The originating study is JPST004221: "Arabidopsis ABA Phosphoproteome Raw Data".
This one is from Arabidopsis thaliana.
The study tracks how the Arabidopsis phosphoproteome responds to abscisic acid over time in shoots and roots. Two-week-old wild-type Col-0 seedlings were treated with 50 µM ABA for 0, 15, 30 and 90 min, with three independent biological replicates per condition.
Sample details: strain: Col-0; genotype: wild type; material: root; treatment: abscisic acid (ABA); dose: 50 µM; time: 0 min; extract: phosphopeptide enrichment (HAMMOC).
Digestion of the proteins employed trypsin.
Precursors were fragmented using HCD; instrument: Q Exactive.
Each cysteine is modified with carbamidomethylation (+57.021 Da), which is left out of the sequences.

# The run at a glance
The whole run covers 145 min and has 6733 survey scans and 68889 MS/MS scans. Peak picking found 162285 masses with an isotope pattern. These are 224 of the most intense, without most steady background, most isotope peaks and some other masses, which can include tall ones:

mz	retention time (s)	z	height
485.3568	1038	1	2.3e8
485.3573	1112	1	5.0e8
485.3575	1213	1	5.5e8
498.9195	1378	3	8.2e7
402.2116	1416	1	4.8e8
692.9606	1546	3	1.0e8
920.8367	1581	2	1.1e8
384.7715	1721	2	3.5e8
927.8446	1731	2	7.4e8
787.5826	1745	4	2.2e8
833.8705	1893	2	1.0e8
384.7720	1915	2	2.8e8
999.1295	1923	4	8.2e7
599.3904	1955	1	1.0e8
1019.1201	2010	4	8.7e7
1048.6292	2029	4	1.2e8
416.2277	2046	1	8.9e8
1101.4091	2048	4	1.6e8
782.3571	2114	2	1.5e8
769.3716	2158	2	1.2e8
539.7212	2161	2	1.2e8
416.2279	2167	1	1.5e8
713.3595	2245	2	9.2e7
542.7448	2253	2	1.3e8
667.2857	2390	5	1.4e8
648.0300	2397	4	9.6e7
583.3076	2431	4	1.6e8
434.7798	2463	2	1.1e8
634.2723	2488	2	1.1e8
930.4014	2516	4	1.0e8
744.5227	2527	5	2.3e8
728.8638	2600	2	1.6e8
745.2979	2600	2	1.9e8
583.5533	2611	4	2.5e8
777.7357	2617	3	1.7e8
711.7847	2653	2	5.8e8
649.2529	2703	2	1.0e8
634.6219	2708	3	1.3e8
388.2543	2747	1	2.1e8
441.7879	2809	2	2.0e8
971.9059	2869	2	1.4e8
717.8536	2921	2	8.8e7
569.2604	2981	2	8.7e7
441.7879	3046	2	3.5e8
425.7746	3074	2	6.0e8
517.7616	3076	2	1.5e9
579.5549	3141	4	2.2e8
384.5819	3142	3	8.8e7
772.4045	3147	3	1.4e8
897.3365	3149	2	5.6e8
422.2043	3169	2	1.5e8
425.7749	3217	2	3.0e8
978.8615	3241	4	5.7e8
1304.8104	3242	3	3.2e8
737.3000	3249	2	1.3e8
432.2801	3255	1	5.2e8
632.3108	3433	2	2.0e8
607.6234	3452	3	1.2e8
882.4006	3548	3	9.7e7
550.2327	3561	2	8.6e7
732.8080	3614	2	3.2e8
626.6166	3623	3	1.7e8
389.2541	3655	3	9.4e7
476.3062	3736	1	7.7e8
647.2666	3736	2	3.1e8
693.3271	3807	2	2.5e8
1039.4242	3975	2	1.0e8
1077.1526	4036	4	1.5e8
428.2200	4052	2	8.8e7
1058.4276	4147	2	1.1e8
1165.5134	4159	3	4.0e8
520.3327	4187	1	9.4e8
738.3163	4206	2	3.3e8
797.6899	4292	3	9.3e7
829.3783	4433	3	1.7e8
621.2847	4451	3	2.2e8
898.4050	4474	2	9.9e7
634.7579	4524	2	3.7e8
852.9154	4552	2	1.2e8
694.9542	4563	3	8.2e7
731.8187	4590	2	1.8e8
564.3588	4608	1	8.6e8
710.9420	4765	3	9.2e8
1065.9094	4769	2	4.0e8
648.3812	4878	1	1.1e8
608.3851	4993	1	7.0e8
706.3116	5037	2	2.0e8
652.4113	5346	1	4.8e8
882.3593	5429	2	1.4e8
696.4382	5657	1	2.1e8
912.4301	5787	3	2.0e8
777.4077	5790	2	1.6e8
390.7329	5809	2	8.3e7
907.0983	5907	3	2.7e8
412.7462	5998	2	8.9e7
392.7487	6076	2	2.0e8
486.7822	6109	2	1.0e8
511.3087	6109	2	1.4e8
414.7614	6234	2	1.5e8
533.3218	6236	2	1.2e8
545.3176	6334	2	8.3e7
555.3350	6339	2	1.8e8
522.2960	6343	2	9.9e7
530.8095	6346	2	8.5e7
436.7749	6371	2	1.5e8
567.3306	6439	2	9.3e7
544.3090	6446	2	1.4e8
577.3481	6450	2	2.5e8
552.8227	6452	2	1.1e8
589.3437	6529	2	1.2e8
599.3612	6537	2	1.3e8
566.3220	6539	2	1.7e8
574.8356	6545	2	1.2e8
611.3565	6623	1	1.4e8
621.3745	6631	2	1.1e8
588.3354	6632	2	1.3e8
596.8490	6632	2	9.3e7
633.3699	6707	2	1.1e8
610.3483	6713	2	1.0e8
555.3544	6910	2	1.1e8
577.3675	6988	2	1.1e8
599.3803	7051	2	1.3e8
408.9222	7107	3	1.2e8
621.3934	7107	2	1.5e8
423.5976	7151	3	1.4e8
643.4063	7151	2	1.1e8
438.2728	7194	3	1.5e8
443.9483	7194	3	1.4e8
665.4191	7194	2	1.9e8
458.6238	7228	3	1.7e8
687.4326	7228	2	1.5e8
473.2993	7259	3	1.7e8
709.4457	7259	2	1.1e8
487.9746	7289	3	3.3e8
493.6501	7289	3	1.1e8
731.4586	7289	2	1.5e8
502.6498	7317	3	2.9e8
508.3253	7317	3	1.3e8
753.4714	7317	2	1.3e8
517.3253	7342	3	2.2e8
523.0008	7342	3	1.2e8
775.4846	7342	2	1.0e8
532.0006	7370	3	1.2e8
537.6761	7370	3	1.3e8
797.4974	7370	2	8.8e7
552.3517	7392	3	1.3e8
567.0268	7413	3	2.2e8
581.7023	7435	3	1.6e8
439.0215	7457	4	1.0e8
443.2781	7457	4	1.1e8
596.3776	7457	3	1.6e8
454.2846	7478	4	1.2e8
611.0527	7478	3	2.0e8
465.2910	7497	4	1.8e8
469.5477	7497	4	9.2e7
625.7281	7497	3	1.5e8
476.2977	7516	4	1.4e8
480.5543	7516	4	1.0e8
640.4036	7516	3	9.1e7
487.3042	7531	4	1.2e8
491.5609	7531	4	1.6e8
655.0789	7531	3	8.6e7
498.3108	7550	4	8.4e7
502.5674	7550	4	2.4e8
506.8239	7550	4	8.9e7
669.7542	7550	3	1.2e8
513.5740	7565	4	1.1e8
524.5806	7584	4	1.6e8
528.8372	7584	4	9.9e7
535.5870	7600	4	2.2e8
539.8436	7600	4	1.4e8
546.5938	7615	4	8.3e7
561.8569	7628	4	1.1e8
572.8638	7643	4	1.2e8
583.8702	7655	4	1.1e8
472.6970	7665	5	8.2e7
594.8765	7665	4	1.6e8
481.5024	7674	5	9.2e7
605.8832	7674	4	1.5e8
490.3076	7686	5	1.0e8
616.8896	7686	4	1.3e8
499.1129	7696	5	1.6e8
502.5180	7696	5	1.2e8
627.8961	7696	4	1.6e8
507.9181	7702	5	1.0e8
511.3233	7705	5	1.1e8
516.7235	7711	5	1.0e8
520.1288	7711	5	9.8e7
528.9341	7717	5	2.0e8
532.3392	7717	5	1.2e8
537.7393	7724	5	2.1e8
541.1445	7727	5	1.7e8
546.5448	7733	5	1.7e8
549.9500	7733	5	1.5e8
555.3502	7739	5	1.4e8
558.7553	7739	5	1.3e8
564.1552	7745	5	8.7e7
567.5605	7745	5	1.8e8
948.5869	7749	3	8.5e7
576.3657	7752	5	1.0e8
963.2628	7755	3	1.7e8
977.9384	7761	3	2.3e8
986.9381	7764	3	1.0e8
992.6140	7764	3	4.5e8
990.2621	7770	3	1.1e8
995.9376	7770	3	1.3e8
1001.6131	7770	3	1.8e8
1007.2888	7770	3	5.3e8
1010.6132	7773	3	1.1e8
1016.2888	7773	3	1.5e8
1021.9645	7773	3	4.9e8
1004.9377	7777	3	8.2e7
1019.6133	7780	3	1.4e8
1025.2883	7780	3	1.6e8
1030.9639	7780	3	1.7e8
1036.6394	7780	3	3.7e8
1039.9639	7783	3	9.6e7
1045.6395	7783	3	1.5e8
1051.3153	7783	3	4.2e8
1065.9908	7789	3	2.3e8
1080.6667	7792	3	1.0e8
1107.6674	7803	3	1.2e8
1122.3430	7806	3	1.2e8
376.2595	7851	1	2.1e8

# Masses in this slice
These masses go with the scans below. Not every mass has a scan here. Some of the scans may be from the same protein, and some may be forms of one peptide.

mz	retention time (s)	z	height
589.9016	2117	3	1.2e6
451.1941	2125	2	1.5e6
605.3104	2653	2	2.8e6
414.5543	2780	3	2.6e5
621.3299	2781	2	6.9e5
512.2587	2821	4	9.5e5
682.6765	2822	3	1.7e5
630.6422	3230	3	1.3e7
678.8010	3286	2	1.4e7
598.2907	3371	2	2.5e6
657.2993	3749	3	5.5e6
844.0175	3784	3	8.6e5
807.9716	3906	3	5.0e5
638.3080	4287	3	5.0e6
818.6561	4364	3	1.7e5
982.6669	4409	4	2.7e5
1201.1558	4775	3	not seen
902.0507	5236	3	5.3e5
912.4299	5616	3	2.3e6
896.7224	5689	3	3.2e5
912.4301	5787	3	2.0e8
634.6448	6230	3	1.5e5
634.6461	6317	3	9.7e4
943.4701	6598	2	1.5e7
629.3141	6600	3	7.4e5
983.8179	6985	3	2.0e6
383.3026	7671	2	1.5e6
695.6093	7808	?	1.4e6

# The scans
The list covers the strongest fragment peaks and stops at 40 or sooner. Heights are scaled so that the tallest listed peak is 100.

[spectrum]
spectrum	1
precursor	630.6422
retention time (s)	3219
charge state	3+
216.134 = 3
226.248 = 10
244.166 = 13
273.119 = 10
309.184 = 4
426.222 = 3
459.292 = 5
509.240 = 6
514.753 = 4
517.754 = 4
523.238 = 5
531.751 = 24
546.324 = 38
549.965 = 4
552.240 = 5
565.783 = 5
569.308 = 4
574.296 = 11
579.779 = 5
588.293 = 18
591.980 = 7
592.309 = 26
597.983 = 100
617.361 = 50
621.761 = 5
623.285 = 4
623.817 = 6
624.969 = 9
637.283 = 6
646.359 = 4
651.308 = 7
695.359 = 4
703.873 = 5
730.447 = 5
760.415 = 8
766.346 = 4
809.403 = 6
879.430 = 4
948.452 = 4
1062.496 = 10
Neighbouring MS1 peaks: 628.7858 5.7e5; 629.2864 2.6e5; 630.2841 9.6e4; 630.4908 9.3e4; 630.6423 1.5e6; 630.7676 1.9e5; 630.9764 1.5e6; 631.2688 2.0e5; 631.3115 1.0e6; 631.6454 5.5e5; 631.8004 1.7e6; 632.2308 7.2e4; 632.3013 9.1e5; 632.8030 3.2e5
Assigned peaks:
m/z 216.13: int. SK
m/z 244.17: y2
m/z 273.12: b3
m/z 309.18: y6++
m/z 459.29: y4
m/z 531.75: b10-H3PO4++
m/z 546.32: y5
m/z 588.29: b11-H3PO4++
m/z 597.98: parent-H3PO4+++
m/z 617.36: y6
m/z 623.82: b12-H3PO4++
m/z 624.97: parent-NH3+++
m/z 637.28: b11++
m/z 646.36: y12-H3PO4++
m/z 703.87: y13-H3PO4++
m/z 730.45: y7
m/z 760.42: y14-H3PO4++
m/z 766.35: b7
m/z 809.40: y14++
m/z 879.43: b8
m/z 948.45: b9-H3PO4
m/z 1062.50: b10-H3PO4
Suggested sequence: SGQLDHQLS[+79.9663]NLASSKPK, probability 99%
Source protein: Uncharacterized protein AT4g22290 (At4g22290, O49634)

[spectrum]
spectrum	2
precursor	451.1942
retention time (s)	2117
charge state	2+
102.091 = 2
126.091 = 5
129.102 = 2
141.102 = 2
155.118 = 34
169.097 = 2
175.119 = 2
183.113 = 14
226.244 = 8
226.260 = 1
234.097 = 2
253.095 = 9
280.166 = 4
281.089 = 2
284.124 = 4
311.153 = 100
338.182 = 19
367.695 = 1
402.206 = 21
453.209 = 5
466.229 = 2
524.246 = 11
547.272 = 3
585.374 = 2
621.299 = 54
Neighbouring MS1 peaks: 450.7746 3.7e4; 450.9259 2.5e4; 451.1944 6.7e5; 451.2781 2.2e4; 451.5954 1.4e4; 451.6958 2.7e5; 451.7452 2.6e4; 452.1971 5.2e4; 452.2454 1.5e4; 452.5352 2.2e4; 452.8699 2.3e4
Assigned peaks:
m/z 141.10: int. PA-CO
m/z 169.10: int. PA
m/z 175.12: y1
m/z 183.11: b2-H3PO4
m/z 253.10: a2
m/z 280.17: b3-H3PO4
m/z 281.09: b2
m/z 284.12: int. PAD
m/z 311.15: y5++
m/z 338.18: y2
m/z 367.70: y6++
m/z 402.21: parent-H3PO4++
m/z 453.21: y3
m/z 466.23: b5-H3PO4
m/z 524.25: y4
m/z 621.30: y5
Suggested sequence: S[+79.9663]LPADYR, probability 98%
Source protein: Myosin-1 (VIII-1, Q9LHE9)

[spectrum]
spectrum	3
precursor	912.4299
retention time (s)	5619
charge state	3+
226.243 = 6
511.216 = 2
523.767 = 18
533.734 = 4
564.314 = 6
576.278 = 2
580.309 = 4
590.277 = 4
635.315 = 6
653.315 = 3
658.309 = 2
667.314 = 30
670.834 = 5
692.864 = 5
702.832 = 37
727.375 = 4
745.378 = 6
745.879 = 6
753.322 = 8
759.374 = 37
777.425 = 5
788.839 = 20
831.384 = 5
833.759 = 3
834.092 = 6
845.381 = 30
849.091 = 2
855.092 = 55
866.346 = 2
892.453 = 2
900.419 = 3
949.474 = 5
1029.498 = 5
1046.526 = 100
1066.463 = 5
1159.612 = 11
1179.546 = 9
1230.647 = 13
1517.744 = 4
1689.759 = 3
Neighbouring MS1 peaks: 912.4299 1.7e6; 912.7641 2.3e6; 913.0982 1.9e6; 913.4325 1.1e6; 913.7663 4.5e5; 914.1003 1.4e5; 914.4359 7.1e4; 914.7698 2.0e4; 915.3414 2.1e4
Assigned peaks: nothing assigned
Suggested sequence: unknown

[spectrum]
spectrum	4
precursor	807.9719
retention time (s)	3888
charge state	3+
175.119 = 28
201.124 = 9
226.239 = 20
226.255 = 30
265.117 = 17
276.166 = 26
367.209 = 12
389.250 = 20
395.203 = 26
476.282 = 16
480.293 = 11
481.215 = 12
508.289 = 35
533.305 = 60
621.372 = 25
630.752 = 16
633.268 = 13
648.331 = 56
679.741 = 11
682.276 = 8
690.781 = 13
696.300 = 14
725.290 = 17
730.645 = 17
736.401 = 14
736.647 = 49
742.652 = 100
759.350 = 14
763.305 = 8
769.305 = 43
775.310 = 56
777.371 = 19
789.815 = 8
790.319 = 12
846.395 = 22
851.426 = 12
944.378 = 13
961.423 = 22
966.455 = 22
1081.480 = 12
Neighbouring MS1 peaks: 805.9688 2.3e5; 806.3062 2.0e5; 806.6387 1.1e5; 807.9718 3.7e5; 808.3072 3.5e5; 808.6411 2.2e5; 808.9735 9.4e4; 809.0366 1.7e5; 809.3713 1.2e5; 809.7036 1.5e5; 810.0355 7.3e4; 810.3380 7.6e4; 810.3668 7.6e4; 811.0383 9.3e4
Assigned peaks:
m/z 175.12: y1
m/z 201.12: b2
m/z 276.17: y2
m/z 367.21: a4
m/z 389.25: y3
m/z 395.20: b4
m/z 476.28: y4
m/z 480.29: a5
m/z 481.22: y9-H3PO4++
m/z 508.29: b5
m/z 533.31: y5
m/z 621.37: b6
m/z 633.27: b12-H3PO4++
m/z 648.33: y6
m/z 679.74: y12-H3PO4++
m/z 690.78: b13-H3PO4++
m/z 736.40: b7
m/z 775.31: parent-H3PO4+++
m/z 777.37: y7
m/z 846.40: y8-H3PO4
m/z 851.43: b8
m/z 944.38: y8
m/z 961.42: y9-H3PO4
m/z 966.46: b9
m/z 1081.48: b10
Suggested sequence: ISGHIIDDDDS[+79.9663]DDS[+79.9663]EDGSLTR, probability 99%
Source protein: Phox (PX) domain-containing protein (SNX3, F4HZJ6)

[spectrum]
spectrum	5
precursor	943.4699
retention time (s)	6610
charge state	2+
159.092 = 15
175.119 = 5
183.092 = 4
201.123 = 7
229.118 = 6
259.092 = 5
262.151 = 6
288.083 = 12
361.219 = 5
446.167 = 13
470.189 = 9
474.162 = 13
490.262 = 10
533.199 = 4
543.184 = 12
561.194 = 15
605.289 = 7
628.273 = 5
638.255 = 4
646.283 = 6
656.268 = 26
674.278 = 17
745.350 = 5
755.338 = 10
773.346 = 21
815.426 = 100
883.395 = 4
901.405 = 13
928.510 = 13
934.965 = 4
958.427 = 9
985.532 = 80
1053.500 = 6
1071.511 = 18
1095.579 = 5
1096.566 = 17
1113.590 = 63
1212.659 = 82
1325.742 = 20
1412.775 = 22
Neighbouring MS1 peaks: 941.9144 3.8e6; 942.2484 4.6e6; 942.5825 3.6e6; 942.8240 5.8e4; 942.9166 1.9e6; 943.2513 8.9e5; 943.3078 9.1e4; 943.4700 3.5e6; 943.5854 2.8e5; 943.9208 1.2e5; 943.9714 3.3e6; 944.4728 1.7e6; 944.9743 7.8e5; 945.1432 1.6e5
Assigned peaks:
m/z 159.09: W immonium
m/z 175.12: y1
m/z 201.12: int. SI
m/z 229.12: int. ID
m/z 262.15: y2
m/z 361.22: y3
m/z 446.17: int. GDWS
m/z 490.26: y4
m/z 543.18: b5-NH3
m/z 605.29: y5
m/z 656.27: b6-NH3
m/z 755.34: b7-NH3
m/z 815.43: y7
m/z 883.40: b8-NH3
m/z 928.51: y8
m/z 985.53: y9
m/z 1053.50: b10-NH3
m/z 1095.58: y10-H2O
m/z 1096.57: y10-NH3
m/z 1113.59: y10
m/z 1212.66: y11
m/z 1325.74: y12
m/z 1412.78: y13
Suggested sequence: NGDWSIVQGLPIDEVSR picked at isotope +1, probability 90%
Source protein: Malate dehydrogenase 1, cytoplasmic (MDH1, P93819)

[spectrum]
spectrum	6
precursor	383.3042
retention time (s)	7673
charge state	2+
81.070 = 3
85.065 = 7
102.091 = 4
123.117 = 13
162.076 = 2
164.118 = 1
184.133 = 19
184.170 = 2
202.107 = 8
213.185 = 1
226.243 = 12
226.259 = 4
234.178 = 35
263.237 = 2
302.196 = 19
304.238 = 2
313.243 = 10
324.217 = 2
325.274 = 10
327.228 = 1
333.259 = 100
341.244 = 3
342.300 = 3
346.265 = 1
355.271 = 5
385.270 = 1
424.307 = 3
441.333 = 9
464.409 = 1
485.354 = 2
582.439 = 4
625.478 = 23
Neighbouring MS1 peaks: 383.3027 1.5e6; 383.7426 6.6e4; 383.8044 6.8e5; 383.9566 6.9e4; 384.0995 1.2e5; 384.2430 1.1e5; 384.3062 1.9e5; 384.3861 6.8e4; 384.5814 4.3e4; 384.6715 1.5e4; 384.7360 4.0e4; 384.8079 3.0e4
Assigned peaks: nothing assigned
Suggested sequence: unknown

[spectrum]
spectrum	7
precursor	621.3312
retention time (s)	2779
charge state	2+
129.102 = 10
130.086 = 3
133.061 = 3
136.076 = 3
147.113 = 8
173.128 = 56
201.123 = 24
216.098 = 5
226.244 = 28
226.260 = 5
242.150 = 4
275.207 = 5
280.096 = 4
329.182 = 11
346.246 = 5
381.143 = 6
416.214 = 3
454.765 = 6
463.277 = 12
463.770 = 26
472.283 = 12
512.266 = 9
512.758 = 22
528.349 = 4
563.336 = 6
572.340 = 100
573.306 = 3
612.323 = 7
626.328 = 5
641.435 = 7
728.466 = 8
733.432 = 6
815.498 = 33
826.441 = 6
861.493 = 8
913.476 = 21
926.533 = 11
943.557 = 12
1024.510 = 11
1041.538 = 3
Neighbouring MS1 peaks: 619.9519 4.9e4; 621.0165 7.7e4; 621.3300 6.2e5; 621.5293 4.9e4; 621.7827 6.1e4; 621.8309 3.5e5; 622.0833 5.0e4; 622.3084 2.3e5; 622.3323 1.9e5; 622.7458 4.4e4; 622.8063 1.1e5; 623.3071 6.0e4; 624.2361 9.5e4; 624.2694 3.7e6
Assigned peaks:
m/z 129.10: y1-H2O
m/z 130.09: y1-NH3
m/z 147.11: y1
m/z 173.13: a2
m/z 201.12: b2
m/z 216.10: int. QS
m/z 242.15: int. LQ
m/z 275.21: y2
m/z 329.18: b3
m/z 346.25: y3
m/z 416.21: b4
m/z 472.28: y9-H3PO4++
m/z 512.27: y9-H2O++
m/z 512.76: y9-NH3++
m/z 528.35: y5-H3PO4
m/z 572.34: parent-H3PO4++
m/z 612.32: parent-H2O++
m/z 626.33: y5
m/z 641.44: y6-H3PO4
m/z 728.47: y7-H3PO4
m/z 815.50: y8-H3PO4
m/z 826.44: y7
m/z 913.48: y8
m/z 943.56: y9-H3PO4
m/z 1024.51: y9-NH3
m/z 1041.54: y9
Suggested sequence: SLQSSLS[+79.9663]IAKK, probability 99%
Source protein: Myosin-1 (VIII-1, Q9LHE9) (or a close relative)

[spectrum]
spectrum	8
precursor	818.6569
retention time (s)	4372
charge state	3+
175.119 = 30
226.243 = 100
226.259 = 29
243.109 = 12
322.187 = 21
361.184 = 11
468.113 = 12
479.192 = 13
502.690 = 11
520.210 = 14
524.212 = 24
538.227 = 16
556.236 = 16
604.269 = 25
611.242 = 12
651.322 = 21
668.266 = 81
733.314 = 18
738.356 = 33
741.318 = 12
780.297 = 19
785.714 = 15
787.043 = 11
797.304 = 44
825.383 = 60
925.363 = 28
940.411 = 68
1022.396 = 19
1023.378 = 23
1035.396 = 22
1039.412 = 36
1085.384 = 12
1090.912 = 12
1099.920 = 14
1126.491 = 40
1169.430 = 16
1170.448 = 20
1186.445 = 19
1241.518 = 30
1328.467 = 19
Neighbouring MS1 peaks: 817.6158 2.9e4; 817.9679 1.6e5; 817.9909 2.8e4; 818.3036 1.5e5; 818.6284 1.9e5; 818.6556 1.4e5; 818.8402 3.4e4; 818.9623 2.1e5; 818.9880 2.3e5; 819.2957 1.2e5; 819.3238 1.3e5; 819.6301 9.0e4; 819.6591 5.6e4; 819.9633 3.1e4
Assigned peaks:
m/z 175.12: y1
m/z 322.19: y2
m/z 468.11: b4
m/z 556.24: b6-H3PO4
m/z 651.32: y5
m/z 738.36: y6
m/z 741.32: b8-H3PO4
m/z 825.38: y7
m/z 940.41: y8
m/z 1126.49: y9
m/z 1170.45: y21++
m/z 1241.52: y10
m/z 1328.47: b13
Suggested sequence: NS[+79.9663]DASVNASDATDWDSSSNQFR, probability 85%; else NSDAS[+79.9663]VNASDATDWDSSSNQFR, probability 15%
Source protein: Myosin-1 (VIII-1, Q9LHE9)

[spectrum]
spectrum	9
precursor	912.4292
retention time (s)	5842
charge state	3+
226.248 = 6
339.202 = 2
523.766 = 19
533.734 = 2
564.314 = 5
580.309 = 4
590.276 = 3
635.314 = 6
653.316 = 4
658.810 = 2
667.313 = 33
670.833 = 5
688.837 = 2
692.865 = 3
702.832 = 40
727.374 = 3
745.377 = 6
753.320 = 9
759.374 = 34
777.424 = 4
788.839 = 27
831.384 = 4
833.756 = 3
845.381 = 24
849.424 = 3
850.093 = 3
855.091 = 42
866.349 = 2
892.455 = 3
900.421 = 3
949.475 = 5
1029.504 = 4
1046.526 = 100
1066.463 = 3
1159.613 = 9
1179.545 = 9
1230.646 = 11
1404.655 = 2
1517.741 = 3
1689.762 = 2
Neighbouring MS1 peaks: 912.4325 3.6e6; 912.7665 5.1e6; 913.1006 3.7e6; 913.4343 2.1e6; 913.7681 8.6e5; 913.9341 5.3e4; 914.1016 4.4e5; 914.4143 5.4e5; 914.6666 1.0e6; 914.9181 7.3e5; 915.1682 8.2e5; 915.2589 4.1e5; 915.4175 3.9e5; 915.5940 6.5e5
Assigned peaks: nothing assigned
Suggested sequence: unidentified

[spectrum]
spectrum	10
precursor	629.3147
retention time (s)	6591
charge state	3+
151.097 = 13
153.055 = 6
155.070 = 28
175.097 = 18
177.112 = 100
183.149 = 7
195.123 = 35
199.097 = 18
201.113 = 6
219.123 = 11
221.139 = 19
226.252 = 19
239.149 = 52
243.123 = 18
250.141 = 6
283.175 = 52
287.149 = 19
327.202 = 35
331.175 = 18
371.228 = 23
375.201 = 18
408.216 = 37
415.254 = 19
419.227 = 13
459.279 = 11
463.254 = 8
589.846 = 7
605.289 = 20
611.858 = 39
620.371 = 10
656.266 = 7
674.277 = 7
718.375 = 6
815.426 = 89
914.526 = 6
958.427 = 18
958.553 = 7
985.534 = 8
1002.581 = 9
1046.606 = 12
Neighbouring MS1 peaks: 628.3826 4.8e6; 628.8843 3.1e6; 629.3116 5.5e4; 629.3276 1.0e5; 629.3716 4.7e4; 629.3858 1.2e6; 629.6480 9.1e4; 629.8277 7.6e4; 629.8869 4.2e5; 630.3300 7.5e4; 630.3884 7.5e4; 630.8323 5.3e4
Assigned peaks:
m/z 408.22: y7++
m/z 718.38: y13++
m/z 815.43: y7
m/z 958.43: b8
m/z 985.53: y9
Suggested sequence: RYMGT[+79.9663]IVGISDLDPLR, probability 50%; else RY[+79.9663]MGTIVGISDLDPLR, probability 40%
Source protein: Auxin response factor 5 (ARF5, P93024)

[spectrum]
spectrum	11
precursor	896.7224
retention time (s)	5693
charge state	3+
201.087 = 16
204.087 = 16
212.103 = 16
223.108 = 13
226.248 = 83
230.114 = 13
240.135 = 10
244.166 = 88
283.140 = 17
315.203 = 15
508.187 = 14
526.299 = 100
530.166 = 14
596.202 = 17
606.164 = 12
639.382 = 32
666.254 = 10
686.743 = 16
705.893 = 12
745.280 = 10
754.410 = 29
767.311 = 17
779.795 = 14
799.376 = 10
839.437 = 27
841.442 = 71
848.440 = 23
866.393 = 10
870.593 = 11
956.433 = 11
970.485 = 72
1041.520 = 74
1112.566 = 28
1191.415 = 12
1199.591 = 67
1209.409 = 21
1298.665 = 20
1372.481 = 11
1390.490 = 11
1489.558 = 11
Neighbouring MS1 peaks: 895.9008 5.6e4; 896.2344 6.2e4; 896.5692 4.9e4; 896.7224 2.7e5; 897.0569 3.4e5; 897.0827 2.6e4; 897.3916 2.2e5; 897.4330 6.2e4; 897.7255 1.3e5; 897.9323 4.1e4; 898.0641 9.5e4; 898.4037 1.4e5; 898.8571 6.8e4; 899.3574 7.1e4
Assigned peaks:
m/z 201.09: int. AE
m/z 212.10: int. PN
m/z 230.11: int. SAA
m/z 244.17: y2
m/z 283.14: int. PNA
m/z 315.20: y3
m/z 508.19: b5-H3PO4
m/z 526.30: y5
m/z 606.16: b5
m/z 639.38: y6
m/z 666.25: b7-H3PO4
m/z 754.41: y7
m/z 767.31: b8-H3PO4
m/z 841.44: y8
m/z 970.49: y9
m/z 1041.52: y10
m/z 1112.57: y11
m/z 1199.59: y12
m/z 1209.41: b12-H2O
m/z 1298.67: y13
m/z 1372.48: b13-H2O
m/z 1390.49: b13
m/z 1489.56: b14
Suggested sequence: S[+79.9663]YSGMSATSSTSYVSAAESDLPNAPK, probability 45%; else SYS[+79.9663]GMSATSSTSYVSAAESDLPNAPK, probability 45%
Source protein: Phox (PX) domain-containing protein (SNX3, F4HZJ6)

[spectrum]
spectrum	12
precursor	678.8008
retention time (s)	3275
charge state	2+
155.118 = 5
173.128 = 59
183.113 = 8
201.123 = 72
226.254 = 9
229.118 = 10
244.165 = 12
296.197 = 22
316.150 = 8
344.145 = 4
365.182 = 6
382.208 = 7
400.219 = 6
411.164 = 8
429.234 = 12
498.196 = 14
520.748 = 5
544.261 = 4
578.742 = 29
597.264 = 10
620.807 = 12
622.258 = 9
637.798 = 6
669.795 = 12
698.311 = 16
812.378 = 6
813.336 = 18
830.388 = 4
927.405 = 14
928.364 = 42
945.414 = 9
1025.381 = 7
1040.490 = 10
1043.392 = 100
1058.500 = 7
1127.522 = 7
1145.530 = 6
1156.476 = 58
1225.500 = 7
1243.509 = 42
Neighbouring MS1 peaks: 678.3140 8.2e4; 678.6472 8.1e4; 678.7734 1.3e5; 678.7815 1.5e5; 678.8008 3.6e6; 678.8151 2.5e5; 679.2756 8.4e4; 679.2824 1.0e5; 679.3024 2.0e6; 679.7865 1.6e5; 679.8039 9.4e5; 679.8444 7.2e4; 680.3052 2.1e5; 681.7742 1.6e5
Assigned peaks:
m/z 173.13: a2
m/z 183.11: b2-H2O
m/z 201.12: b2
m/z 229.12: int. LD
m/z 244.17: y2
m/z 296.20: b3-H2O
m/z 316.15: int. SLD
m/z 344.15: int. LDD
m/z 400.22: y4-H3PO4
m/z 411.16: y3
m/z 429.23: b4
m/z 498.20: y4
m/z 544.26: b5
m/z 578.74: y10++
m/z 597.26: y5
m/z 622.26: y11++
m/z 669.80: parent-H2O++
m/z 698.31: y6
m/z 813.34: y7
m/z 830.39: y8-H3PO4
m/z 928.36: y8
m/z 945.41: y9-H3PO4
m/z 1025.38: y9-H2O
m/z 1043.39: y9
m/z 1058.50: y10-H3PO4
m/z 1145.53: y11-H3PO4
m/z 1156.48: y10
m/z 1225.50: y11-H2O
m/z 1243.51: y11
Suggested sequence: LSLDDDTVSS[+79.9663]PK, probability 95%
Source protein: Inorganic pyrophosphatase TTM1 (TTM1, Q9C9B9)

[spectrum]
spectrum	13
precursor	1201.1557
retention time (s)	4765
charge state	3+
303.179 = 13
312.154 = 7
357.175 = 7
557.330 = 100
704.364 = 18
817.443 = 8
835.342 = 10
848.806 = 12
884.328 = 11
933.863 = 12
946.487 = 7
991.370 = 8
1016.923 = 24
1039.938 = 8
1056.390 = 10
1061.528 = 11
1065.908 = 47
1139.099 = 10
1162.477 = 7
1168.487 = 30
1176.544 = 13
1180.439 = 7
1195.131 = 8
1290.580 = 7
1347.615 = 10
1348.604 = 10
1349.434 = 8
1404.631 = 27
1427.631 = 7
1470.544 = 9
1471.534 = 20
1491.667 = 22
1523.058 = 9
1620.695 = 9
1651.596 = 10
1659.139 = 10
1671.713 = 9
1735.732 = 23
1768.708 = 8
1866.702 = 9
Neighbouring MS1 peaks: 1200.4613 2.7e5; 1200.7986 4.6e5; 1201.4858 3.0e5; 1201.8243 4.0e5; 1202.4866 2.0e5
Assigned peaks:
m/z 312.15: int. PDV
m/z 357.18: b4
m/z 557.33: y5
m/z 704.36: y6
m/z 817.44: y7
m/z 835.34: b17-H3PO4++
m/z 848.81: b16++
m/z 884.33: b17++
m/z 933.86: b18++
m/z 946.49: y8
m/z 991.37: b19++
m/z 1061.53: y9
m/z 1168.49: y22++
m/z 1176.54: y10
m/z 1195.13: parent-H2O+++
m/z 1290.58: y11
m/z 1347.62: y12
m/z 1404.63: y13
m/z 1491.67: y14
m/z 1523.06: b29++
m/z 1620.70: y15
m/z 1735.73: y16
m/z 1866.70: b18
Suggested sequence: ALGDQGGS[+79.9663]FSHEEEGDAVDESGGNDDELM[+15.9949]PDVVK, probability 45%; else ALGDQGGSFS[+79.9663]HEEEGDAVDESGGNDDELM[+15.9949]PDVVK, probability 45%
Source protein: G-patch domain-containing protein (At3g09850, A0A384L8K6)

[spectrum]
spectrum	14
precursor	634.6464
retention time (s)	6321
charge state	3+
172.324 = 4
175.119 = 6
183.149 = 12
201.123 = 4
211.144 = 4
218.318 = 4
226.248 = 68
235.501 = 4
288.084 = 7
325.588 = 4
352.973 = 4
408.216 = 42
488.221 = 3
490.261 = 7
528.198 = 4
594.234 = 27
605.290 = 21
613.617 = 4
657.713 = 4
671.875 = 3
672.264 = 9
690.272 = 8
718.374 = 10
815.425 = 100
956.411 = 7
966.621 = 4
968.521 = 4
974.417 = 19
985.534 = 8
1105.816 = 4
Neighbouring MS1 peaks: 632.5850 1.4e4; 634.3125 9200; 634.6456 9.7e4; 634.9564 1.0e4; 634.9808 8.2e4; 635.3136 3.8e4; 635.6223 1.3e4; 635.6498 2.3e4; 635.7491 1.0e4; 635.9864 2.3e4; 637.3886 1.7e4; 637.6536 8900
Assigned peaks:
m/z 175.12: y1
m/z 183.15: int. PL-CO
m/z 201.12: int. IS
m/z 211.14: int. PL
m/z 408.22: y7++
m/z 815.43: y7
m/z 956.41: b8-H2O
m/z 974.42: b8
m/z 985.53: y9
Suggested sequence: RYM[+15.9949]GT[+79.9663]IVGISDLDPLR, probability 60%; else RY[+79.9663]M[+15.9949]GTIVGISDLDPLR, probability 25%
Source protein: Auxin response factor 5 (ARF5, P93024)

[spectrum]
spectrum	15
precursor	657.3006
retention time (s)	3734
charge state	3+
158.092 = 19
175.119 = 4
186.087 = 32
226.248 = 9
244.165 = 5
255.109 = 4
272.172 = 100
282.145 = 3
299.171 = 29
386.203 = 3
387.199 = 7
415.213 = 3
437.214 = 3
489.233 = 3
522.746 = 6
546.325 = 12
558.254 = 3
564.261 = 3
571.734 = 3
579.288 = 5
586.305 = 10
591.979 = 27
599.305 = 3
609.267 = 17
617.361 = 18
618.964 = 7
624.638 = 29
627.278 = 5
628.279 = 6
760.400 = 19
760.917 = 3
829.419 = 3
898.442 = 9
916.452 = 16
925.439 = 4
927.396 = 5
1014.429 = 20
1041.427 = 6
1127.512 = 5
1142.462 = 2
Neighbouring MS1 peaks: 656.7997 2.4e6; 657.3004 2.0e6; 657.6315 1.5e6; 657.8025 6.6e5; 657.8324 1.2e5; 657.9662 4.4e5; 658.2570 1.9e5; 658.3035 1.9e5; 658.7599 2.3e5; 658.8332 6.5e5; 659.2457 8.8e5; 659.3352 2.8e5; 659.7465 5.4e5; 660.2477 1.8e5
Relative to scan 1, the neutral mass is about 79.98 Da heavier. The peaks in common include scan 1's y2, y5 and y6.
Assigned peaks:
m/z 244.17: y2
m/z 255.11: b3-H3PO4
m/z 299.17: int. GQL
m/z 386.20: int. NLAS
m/z 546.33: y5
m/z 571.73: b10-H3PO4++
m/z 617.36: y6
m/z 624.64: parent-H3PO4+++
m/z 628.28: b11-H3PO4++
m/z 760.40: y14-H3PO4++
m/z 1142.46: b10-H3PO4
Suggested sequence: S[+79.9663]GQLDHQLS[+79.9663]NLASSKPK, probability 90%
Source protein: Uncharacterized protein AT4g22290 (At4g22290, O49634)

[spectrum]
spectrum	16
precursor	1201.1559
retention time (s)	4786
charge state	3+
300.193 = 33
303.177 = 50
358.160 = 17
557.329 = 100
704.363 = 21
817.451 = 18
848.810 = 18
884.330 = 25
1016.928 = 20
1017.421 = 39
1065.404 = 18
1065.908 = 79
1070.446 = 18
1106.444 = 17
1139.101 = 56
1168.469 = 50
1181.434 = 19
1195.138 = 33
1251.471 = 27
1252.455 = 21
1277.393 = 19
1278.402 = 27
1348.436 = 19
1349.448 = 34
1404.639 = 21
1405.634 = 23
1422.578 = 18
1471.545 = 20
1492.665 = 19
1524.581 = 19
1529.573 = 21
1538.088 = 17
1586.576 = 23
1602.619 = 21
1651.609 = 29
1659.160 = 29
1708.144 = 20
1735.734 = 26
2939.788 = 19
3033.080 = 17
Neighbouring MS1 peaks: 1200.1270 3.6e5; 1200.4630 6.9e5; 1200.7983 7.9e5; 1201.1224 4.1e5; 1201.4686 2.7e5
Assigned peaks:
m/z 358.16: int. DEL
m/z 557.33: y5
m/z 704.36: y6
m/z 817.45: y7
m/z 848.81: b16++
m/z 884.33: b17++
m/z 1195.14: parent-H2O+++
m/z 1404.64: y13
m/z 1405.63: y13 isotope
m/z 1524.58: b14
m/z 1735.73: y16
Suggested sequence: ALGDQGGS[+79.9663]FSHEEEGDAVDESGGNDDELM[+15.9949]PDVVK, probability 45%; else ALGDQGGSFS[+79.9663]HEEEGDAVDESGGNDDELM[+15.9949]PDVVK, probability 40%
Source protein: G-patch domain-containing protein (At3g09850, A0A384L8K6)

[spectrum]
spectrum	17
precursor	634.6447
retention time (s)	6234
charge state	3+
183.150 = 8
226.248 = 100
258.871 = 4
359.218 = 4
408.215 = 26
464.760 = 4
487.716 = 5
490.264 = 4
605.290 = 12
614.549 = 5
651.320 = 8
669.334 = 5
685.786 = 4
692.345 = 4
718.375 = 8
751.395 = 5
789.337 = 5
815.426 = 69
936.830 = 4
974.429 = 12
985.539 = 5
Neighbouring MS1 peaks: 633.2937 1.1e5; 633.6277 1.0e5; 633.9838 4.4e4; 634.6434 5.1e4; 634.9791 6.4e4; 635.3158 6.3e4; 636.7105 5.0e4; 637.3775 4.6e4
Assigned peaks:
m/z 408.22: y7++
m/z 464.76: y8++
m/z 487.72: b8++
m/z 718.38: y13++
m/z 815.43: y7
m/z 974.43: b8
m/z 985.54: y9
Suggested sequence: RYM[+15.9949]GT[+79.9663]IVGISDLDPLR, probability 55%; else RY[+79.9663]M[+15.9949]GTIVGISDLDPLR, probability 35%
Source protein: Auxin response factor 5 (ARF5, P93024)

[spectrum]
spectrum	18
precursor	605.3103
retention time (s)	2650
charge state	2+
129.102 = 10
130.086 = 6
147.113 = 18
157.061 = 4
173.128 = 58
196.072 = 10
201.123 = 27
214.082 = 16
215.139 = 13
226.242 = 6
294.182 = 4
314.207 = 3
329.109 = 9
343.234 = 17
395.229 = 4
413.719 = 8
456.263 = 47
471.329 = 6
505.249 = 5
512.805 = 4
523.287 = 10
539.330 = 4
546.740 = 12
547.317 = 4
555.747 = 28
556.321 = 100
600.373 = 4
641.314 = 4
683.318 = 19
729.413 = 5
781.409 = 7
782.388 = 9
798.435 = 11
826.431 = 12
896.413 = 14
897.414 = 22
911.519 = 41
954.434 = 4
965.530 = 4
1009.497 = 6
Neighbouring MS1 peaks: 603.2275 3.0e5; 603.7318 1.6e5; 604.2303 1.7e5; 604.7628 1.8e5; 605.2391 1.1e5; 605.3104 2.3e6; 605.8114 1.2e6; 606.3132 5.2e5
Assigned peaks:
m/z 129.10: y1-H2O
m/z 130.09: y1-NH3
m/z 147.11: y1
m/z 173.13: a2
m/z 201.12: b2
m/z 314.21: b3
m/z 343.23: y3
m/z 456.26: y8-H3PO4++
m/z 471.33: y4
m/z 505.25: y8++
m/z 512.81: y9-H3PO4++
m/z 556.32: parent-H3PO4++
m/z 600.37: y5
m/z 641.31: b6-H3PO4
m/z 729.41: y6
m/z 798.44: y7-H3PO4
m/z 896.41: y7
m/z 911.52: y8-H3PO4
m/z 965.53: b9-H3PO4
m/z 1009.50: y8
Suggested sequence: SIIS[+79.9663]EEKPVK, probability 99%
Source protein: Uncharacterized protein (At4g37440, A0A178V5H4)

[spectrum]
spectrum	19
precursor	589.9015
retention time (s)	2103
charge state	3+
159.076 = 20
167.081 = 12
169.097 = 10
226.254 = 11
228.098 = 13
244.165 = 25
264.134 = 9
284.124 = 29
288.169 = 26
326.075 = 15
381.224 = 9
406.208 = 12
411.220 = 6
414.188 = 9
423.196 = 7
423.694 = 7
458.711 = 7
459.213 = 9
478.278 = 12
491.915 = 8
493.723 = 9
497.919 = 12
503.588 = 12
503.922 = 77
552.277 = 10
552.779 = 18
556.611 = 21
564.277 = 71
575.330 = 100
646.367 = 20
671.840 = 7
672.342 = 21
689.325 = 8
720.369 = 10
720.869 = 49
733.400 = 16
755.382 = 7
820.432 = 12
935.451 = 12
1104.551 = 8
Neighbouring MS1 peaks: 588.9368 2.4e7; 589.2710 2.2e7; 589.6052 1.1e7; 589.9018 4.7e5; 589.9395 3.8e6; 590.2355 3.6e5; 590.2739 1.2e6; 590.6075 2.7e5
Assigned peaks: nothing assigned
Suggested sequence: unknown

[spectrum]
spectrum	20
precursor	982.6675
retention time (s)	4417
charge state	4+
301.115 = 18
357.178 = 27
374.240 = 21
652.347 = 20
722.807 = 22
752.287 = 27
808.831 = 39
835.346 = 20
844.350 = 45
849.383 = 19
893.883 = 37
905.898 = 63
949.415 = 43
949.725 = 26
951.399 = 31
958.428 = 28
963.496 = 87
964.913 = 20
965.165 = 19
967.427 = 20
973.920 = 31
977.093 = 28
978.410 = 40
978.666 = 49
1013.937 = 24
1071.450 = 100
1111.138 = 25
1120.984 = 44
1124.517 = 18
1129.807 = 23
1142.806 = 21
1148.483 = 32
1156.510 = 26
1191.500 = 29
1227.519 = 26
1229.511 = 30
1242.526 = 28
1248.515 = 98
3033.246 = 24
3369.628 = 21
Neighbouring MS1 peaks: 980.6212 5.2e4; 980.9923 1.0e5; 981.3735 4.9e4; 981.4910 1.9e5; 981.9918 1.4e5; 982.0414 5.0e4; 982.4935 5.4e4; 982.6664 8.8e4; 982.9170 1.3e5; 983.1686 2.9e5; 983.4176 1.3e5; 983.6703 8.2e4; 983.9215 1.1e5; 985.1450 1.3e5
Assigned peaks:
m/z 301.12: int. GDQ
m/z 357.18: b4
m/z 652.35: y5
m/z 722.81: b14++
m/z 808.83: b16++
m/z 835.35: b17-H2O++
m/z 844.35: b17++
m/z 893.88: b18++
m/z 905.90: y16++
m/z 949.42: y17++
m/z 951.40: b19++
m/z 963.50: y8
m/z 964.91: y36++++
m/z 965.17: y36++++ isotope
m/z 978.41: parent-NH3++++
m/z 978.67: parent-NH3++++ isotope
m/z 1013.94: y18++
m/z 1071.45: y19++
m/z 1120.98: y20++
m/z 1124.52: y21-CH4SO++
m/z 1148.48: y32+++
m/z 1156.51: y21++
m/z 1229.51: y34+++
m/z 1242.53: y23++
m/z 1248.52: y35+++
Suggested sequence: ALGDQGGSFSHEEEGDAVDESGGNDDELM[+15.9949]PDVVKT[+79.9663]PK, probability 90%
Source protein: G-patch domain-containing protein (At3g09850, A0A384L8K6)

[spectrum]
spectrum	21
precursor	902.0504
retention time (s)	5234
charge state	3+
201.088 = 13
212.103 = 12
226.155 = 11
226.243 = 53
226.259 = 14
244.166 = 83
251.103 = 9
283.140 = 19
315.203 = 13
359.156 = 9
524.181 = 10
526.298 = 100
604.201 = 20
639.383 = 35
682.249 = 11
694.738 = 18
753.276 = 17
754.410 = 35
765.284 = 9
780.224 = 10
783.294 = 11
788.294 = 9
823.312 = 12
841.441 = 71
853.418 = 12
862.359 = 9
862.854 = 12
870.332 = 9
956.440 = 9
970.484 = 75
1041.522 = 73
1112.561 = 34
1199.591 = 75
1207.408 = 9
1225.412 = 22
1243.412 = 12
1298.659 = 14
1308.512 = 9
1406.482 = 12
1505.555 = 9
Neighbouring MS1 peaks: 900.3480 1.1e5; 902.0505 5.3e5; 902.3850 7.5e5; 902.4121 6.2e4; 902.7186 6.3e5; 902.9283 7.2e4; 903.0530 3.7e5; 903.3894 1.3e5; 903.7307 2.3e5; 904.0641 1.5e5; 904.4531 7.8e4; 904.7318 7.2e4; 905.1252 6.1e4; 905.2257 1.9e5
Assigned peaks:
m/z 201.09: int. AE
m/z 212.10: int. PN
m/z 226.16: y2-H2O
m/z 244.17: y2
m/z 251.10: b2
m/z 283.14: int. PNA
m/z 315.20: y3
m/z 359.16: int. SAAE
m/z 524.18: b5-H3PO4
m/z 526.30: y5
m/z 639.38: y6
m/z 682.25: b7-H3PO4
m/z 754.41: y7
m/z 780.22: b7
m/z 783.29: b8-H3PO4
m/z 841.44: y8
m/z 870.33: b9-H3PO4
m/z 970.48: y9
m/z 1041.52: y10
m/z 1112.56: y11
m/z 1199.59: y12
m/z 1225.41: b12-H2O
m/z 1243.41: b12
m/z 1298.66: y13
m/z 1308.51: b13-H3PO4
m/z 1406.48: b13
m/z 1505.56: b14
Suggested sequence: SYS[+79.9663]GM[+15.9949]SATSSTSYVSAAESDLPNAPK, probability 60%; else SYSGM[+15.9949]S[+79.9663]ATSSTSYVSAAESDLPNAPK, probability 20%; else SYSGM[+15.9949]SATS[+79.9663]STSYVSAAESDLPNAPK, probability 5%; else SYSGM[+15.9949]SATSS[+79.9663]TSYVSAAESDLPNAPK, probability 5%
Source protein: Phox (PX) domain-containing protein (SNX3, F4HZJ6)

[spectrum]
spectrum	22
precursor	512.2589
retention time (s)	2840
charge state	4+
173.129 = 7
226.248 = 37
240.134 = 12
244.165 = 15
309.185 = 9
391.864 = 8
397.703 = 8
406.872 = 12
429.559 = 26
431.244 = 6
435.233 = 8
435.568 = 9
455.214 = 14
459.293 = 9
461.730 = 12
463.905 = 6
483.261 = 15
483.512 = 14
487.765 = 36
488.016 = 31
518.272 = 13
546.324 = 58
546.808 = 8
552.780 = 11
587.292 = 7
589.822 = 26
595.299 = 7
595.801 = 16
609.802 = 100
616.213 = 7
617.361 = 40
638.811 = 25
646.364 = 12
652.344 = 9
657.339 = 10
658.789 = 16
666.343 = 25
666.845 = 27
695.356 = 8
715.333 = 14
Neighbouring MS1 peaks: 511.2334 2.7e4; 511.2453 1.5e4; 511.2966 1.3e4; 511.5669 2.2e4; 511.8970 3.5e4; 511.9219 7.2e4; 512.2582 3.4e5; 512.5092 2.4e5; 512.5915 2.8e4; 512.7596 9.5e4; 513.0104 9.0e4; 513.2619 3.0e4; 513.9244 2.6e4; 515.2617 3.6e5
Relative to scan 15, this peptide measures about 76.13 Da heavier. Shared peaks include that scan's y2, y5 and y6.
Assigned peaks:
m/z 244.17: y2
m/z 309.19: y6++
m/z 397.70: b7++
m/z 459.29: y4
m/z 461.73: b8++
m/z 463.91: y12+++
m/z 487.77: parent-H3PO4++++
m/z 488.02: parent-H3PO4++++ isotope
m/z 518.27: b9++
m/z 546.32: y5
m/z 552.78: b10-H3PO4++
m/z 609.80: b11-H3PO4++
m/z 617.36: y6
m/z 646.36: y12-H3PO4++
m/z 657.34: b6
m/z 658.79: b11++
m/z 666.34: b12-H3PO4++
m/z 666.85: b12-H3PO4++ isotope
m/z 695.36: y12++
m/z 715.33: b12++
Suggested sequence: RSGQLDHQLS[+79.9663]NLASSKPK, probability 99%
Source protein: Uncharacterized protein AT4g22290 (At4g22290, O49634)

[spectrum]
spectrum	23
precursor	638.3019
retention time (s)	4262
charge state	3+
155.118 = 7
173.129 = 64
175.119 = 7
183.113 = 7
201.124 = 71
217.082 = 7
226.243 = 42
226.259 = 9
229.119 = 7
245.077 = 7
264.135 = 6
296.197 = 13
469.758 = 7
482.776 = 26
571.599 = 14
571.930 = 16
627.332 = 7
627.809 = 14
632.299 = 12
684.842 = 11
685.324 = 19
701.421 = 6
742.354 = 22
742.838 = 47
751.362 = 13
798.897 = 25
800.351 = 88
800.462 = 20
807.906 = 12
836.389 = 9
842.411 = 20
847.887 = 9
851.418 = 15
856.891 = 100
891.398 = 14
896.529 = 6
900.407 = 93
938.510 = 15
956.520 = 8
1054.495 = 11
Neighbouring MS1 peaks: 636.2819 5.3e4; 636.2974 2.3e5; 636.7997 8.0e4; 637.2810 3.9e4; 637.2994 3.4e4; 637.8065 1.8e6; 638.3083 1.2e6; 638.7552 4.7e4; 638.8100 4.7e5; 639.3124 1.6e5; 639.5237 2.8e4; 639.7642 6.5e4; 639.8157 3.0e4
Against scan 12, the neutral mass is about 556.30 Da heavier. Recurring here: scan 12's b2. Shifted by that mass, divided by the ion's charge: scan 12's y2 to 800.46 (y7 here), y4 to 1054.50 (y9 here), y10++ to 856.89 (y15++ here), y11++ to 900.41 (y16++ here).
Assigned peaks:
m/z 173.13: a2
m/z 175.12: y1
m/z 183.11: b2-H2O
m/z 201.12: b2
m/z 217.08: int. DT
m/z 229.12: int. LD
m/z 296.20: b3-H2O
m/z 571.60: y15+++
m/z 571.93: y15+++ isotope
m/z 627.81: y11++
m/z 632.30: parent-H2O+++
m/z 685.32: y12++
m/z 742.84: y13++
m/z 751.36: y14-H3PO4++
m/z 800.35: y14++
m/z 800.46: y7
m/z 807.91: y15-H3PO4++
m/z 847.89: y15-H2O++
m/z 851.42: y16-H3PO4++
m/z 856.89: y15++
m/z 891.40: y16-H2O++
m/z 900.41: y16++
m/z 956.52: y9-H3PO4
m/z 1054.50: y9
Suggested sequence: LSLDDDTVSS[+79.9663]PKEALSR, probability 75%; else LSLDDDTVS[+79.9663]SPKEALSR, probability 25%
Source protein: Inorganic pyrophosphatase TTM1 (TTM1, Q9C9B9)

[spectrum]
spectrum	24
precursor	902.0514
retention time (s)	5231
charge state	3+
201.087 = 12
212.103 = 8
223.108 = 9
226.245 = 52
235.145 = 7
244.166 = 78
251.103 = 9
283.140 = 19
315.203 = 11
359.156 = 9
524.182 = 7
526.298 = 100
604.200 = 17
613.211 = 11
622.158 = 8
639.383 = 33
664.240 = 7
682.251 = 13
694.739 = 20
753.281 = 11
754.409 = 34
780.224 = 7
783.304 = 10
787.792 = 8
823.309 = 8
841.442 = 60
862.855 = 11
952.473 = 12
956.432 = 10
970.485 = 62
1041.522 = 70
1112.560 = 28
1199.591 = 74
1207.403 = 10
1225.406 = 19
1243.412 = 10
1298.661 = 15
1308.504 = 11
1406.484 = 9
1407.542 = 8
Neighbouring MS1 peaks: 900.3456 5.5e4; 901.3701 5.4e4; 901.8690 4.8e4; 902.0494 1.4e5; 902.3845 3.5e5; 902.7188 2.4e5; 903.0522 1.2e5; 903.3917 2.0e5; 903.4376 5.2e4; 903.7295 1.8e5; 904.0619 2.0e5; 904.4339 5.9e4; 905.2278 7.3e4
Assigned peaks:
m/z 201.09: int. AE
m/z 212.10: int. PN
m/z 223.11: a2
m/z 244.17: y2
m/z 251.10: b2
m/z 283.14: int. PNA
m/z 315.20: y3
m/z 359.16: int. SAAE
m/z 524.18: b5-H3PO4
m/z 526.30: y5
m/z 622.16: b5
m/z 639.38: y6
m/z 682.25: b7-H3PO4
m/z 754.41: y7
m/z 780.22: b7
m/z 783.30: b8-H3PO4
m/z 841.44: y8
m/z 952.47: y9-H2O
m/z 970.49: y9
m/z 1041.52: y10
m/z 1112.56: y11
m/z 1199.59: y12
m/z 1225.41: b12-H2O
m/z 1243.41: b12
m/z 1298.66: y13
m/z 1308.50: b13-H3PO4
m/z 1406.48: b13
Suggested sequence: SYS[+79.9663]GM[+15.9949]SATSSTSYVSAAESDLPNAPK, probability 85%; else SYSGM[+15.9949]S[+79.9663]ATSSTSYVSAAESDLPNAPK, probability 5%; else S[+79.9663]YSGM[+15.9949]SATSSTSYVSAAESDLPNAPK, probability 5%
Source protein: Phox (PX) domain-containing protein (SNX3, F4HZJ6)

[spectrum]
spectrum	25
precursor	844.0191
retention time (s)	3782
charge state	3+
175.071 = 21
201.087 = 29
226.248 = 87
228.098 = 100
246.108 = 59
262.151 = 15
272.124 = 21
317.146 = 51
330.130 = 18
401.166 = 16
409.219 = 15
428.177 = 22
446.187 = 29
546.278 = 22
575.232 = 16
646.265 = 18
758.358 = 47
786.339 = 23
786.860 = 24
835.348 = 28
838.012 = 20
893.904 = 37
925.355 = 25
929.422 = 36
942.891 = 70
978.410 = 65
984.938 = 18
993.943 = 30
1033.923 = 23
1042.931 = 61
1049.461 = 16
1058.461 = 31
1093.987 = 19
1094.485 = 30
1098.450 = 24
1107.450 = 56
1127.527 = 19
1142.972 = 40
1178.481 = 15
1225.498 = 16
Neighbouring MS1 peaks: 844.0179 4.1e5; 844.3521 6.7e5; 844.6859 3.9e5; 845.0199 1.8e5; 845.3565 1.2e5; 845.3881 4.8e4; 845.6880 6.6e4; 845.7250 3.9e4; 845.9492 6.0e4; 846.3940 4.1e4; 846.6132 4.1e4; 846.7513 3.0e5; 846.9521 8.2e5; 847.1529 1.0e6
Assigned peaks:
m/z 175.07: b2
m/z 201.09: int. AE
m/z 228.10: b3-H2O
m/z 246.11: b3
m/z 262.15: y2
m/z 272.12: int. AAE
m/z 317.15: b4
m/z 330.13: int. AEE
m/z 401.17: int. AAEE
m/z 409.22: y3
m/z 428.18: b5-H2O
m/z 446.19: b5
m/z 546.28: y4
m/z 575.23: b6
m/z 646.27: b7
m/z 758.36: y6
m/z 835.35: y14++
m/z 838.01: parent-H2O+++
m/z 893.90: y16-H3PO4++
m/z 925.36: y7
m/z 929.42: y17-H3PO4++
m/z 942.89: y16++
m/z 978.41: y17++
m/z 993.94: y18-H3PO4++
m/z 1033.92: y18-H2O++
m/z 1042.93: y18++
m/z 1058.46: y19-H3PO4++
m/z 1093.99: y20-H3PO4++
m/z 1094.49: y20-H3PO4++ isotope
m/z 1098.45: y19-H2O++
m/z 1107.45: y19++
m/z 1127.53: y10-H3PO4
m/z 1142.97: y20++
m/z 1225.50: y10
Suggested sequence: SSAAEEASQSEDLSNVS[+79.9663]PDHFSR, probability 99%
Source protein: Phox (PX) domain-containing protein (SNX3, F4HZJ6)

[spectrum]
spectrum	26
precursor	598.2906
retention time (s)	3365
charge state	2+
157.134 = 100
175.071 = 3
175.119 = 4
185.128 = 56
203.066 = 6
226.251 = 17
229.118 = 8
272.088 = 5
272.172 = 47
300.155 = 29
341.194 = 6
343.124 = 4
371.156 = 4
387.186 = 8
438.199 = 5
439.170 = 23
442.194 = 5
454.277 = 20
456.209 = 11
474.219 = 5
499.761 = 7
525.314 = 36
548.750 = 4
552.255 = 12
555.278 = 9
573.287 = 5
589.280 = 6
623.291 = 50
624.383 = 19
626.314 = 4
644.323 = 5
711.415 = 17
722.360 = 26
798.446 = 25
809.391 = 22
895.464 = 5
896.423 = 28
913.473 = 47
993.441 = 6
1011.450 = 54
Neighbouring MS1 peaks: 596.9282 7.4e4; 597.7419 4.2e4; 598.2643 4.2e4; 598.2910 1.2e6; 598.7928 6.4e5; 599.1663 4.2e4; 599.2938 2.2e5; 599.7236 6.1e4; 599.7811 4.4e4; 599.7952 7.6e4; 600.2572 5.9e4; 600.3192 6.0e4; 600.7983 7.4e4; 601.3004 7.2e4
Assigned peaks:
m/z 157.13: a2
m/z 175.07: int. SS
m/z 175.12: y1
m/z 185.13: b2
m/z 203.07: int. DS
m/z 229.12: int. LD
m/z 272.17: y2
m/z 300.16: b3
m/z 341.19: y3-H3PO4
m/z 387.19: b4
m/z 439.17: y3
m/z 454.28: y4-H3PO4
m/z 456.21: b5-H2O
m/z 474.22: b5
m/z 525.31: y5-H3PO4
m/z 552.26: y4
m/z 555.28: b6-H2O
m/z 573.29: b6
m/z 589.28: parent-H2O++
m/z 623.29: y5
m/z 624.38: y6-H3PO4
m/z 626.31: b7-H2O
m/z 644.32: b7
m/z 711.42: y7-H3PO4
m/z 722.36: y6
m/z 798.45: y8-H3PO4
m/z 809.39: y7
m/z 896.42: y8
m/z 913.47: y9-H3PO4
m/z 993.44: y9-H2O
m/z 1011.45: y9
Suggested sequence: ALDSSVALS[+79.9663]PR, probability 99%
Source protein: Inorganic pyrophosphatase TTM1 (TTM1, Q9C9B9)

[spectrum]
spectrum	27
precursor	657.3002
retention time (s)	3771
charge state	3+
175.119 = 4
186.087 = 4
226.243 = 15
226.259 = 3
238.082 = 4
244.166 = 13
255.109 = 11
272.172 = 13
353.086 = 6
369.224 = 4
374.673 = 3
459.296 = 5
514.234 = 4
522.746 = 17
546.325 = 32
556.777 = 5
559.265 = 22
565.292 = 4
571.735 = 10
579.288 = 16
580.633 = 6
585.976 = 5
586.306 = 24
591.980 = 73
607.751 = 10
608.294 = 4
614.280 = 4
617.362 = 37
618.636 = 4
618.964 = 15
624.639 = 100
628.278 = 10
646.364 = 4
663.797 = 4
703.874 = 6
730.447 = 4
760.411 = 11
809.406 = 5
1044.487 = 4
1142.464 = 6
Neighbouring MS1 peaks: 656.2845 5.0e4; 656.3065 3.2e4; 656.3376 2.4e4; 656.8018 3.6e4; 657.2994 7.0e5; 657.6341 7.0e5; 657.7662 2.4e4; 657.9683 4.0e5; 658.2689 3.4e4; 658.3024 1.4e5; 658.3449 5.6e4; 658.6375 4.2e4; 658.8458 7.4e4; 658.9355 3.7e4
The same precursor as scan 15. Shared peaks include scan 15's y2, y5 and y6.
Assigned peaks:
m/z 186.09: int. GQ
m/z 244.17: y2
m/z 255.11: b3-H3PO4
m/z 353.09: b3
m/z 374.67: b7-H3PO4++
m/z 459.30: y4
m/z 546.33: y5
m/z 571.74: b10-H3PO4++
m/z 617.36: y6
m/z 624.64: parent-H3PO4+++
m/z 628.28: b11-H3PO4++
m/z 646.36: y12-H3PO4++
m/z 663.80: b12-H3PO4++
m/z 703.87: y13-H3PO4++
m/z 730.45: y7
m/z 760.41: y14-H3PO4++
m/z 809.41: y14++
m/z 1142.46: b10-H3PO4
Suggested sequence: S[+79.9663]GQLDHQLS[+79.9663]NLASSKPK, probability 99%
Source protein: Uncharacterized protein AT4g22290 (At4g22290, O49634)

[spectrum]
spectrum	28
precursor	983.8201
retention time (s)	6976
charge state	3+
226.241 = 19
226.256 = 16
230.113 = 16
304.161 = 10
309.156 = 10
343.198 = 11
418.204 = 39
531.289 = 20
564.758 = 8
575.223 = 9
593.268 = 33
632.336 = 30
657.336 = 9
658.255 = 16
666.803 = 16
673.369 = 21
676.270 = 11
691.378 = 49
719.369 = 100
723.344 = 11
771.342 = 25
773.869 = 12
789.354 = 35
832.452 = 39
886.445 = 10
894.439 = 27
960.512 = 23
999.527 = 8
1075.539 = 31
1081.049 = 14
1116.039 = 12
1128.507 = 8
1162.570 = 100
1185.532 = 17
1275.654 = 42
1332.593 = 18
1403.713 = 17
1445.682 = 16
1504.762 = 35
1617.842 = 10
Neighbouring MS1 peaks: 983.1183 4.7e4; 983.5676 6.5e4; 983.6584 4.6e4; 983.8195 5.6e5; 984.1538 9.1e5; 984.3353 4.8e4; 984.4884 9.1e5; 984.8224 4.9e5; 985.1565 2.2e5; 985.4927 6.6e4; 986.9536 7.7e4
Assigned peaks:
m/z 230.11: int. TQ
m/z 304.16: y2
m/z 309.16: b4-H3PO4
m/z 343.20: int. ITQ
m/z 418.20: y3
m/z 531.29: y4
m/z 575.22: b6
m/z 632.34: y5
m/z 657.34: int. PNQGFI
m/z 658.26: b7-H2O
m/z 676.27: b7
m/z 691.38: b8-H3PO4
m/z 719.37: y6
m/z 771.34: b8-H2O
m/z 789.35: b8
m/z 832.45: y7
m/z 960.51: y8
m/z 1075.54: y9
m/z 1081.05: y19++
m/z 1128.51: b11
m/z 1162.57: y10
m/z 1185.53: b12
m/z 1275.65: y11
m/z 1332.59: b13
m/z 1403.71: y12
m/z 1445.68: b14
m/z 1504.76: y13
m/z 1617.84: y14
Suggested sequence: APAS[+79.9663]PATLPNQGFITQLSDQISTLNER, probability 90%; else PAAS[+79.9663]PATLPNQGFITQLSDQISTLNER, probability 5%
Source protein: Inorganic pyrophosphatase TTM1 (TTM1, Q9C9B9)

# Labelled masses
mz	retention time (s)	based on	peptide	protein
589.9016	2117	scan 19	unknown	-
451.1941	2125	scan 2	S[+79.9663]LPADYR	VIII-1
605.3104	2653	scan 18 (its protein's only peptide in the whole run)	SIIS[+79.9663]EEKPVK	Uncharacterized protein (A0A178V5H4) (rests on one peptide)
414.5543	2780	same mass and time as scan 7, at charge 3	SLQSSLS[+79.9663]IAKK	VIII-1 (or a close relative)
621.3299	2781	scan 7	SLQSSLS[+79.9663]IAKK	VIII-1 (or a close relative)
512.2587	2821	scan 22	RSGQLDHQLS[+79.9663]NLASSKPK	Uncharacterized protein AT4g22290 (O49634)
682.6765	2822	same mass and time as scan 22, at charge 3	RSGQLDHQLS[+79.9663]NLASSKPK	Uncharacterized protein AT4g22290 (O49634)
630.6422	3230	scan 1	SGQLDHQLS[+79.9663]NLASSKPK	Uncharacterized protein AT4g22290 (O49634)
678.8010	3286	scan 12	LSLDDDTVSS[+79.9663]PK	TTM1
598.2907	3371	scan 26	ALDSSVALS[+79.9663]PR	TTM1
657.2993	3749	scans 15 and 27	S[+79.9663]GQLDHQLS[+79.9663]NLASSKPK	Uncharacterized protein AT4g22290 (O49634)
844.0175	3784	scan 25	SSAAEEASQSEDLSNVS[+79.9663]PDHFSR	SNX3
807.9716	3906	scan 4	ISGHIIDDDDS[+79.9663]DDS[+79.9663]EDGSLTR	SNX3
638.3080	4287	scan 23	LSLDDDTVSS[+79.9663]PKEALSR (site uncertain)	TTM1
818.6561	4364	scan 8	NS[+79.9663]DASVNASDATDWDSSSNQFR (site uncertain)	VIII-1
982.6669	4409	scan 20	ALGDQGGSFSHEEEGDAVDESGGNDDELM[+15.9949]PDVVKT[+79.9663]PK	G-patch domain-containing protein (A0A384L8K6)
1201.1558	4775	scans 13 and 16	ALGDQGGS[+79.9663]FSHEEEGDAVDESGGNDDELM[+15.9949]PDVVK (site uncertain)	G-patch domain-containing protein (A0A384L8K6)
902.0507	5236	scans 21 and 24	SYS[+79.9663]GM[+15.9949]SATSSTSYVSAAESDLPNAPK (site uncertain)	SNX3
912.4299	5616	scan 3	unknown	-
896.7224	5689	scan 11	S[+79.9663]YSGMSATSSTSYVSAAESDLPNAPK (site uncertain)	SNX3
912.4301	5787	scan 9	unknown	-
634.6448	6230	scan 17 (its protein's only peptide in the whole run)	RYM[+15.9949]GT[+79.9663]IVGISDLDPLR (site uncertain)	ARF5 (rests on one peptide)
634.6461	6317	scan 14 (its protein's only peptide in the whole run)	RYM[+15.9949]GT[+79.9663]IVGISDLDPLR (site uncertain)	ARF5 (rests on one peptide)
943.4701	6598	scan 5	NGDWSIVQGLPIDEVSR picked at isotope +1	MDH1
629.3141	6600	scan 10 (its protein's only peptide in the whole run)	RYMGT[+79.9663]IVGISDLDPLR (site uncertain)	ARF5 (rests on one peptide)
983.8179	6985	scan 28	APAS[+79.9663]PATLPNQGFITQLSDQISTLNER	TTM1
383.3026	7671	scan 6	unknown	-
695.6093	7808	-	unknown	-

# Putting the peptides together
- Scans 1, 15, 22 and 27: 2 peptides of Uncharacterized protein AT4g22290 (At4g22290, O49634). These scans cover residues 141-158 of its 974 residues.
- Scans 2, 7 and 8: 3 peptides of Myosin-1 (VIII-1, Q9LHE9). These scans cover residues 14-20, 1012-1022 and 1032-1053 of its 1166 residues. 1 of the peptides could also come from a close relative.
- Scans 4, 11, 21, 24 and 25: 3 peptides of Phox (PX) domain-containing protein (SNX3, F4HZJ6). These scans cover residues 295-317 and 556-602 of its 1020 residues.
- Scans 12, 23, 26 and 28: 4 peptides of Inorganic pyrophosphatase TTM1 (TTM1, Q9C9B9). These scans cover residues 2-12, 428-444 and 487-513 of its 643 residues.
- Scans 13, 16 and 20: 2 peptides of G-patch domain-containing protein (At3g09850, A0A384L8K6). These scans cover residues 200-236 of its 781 residues.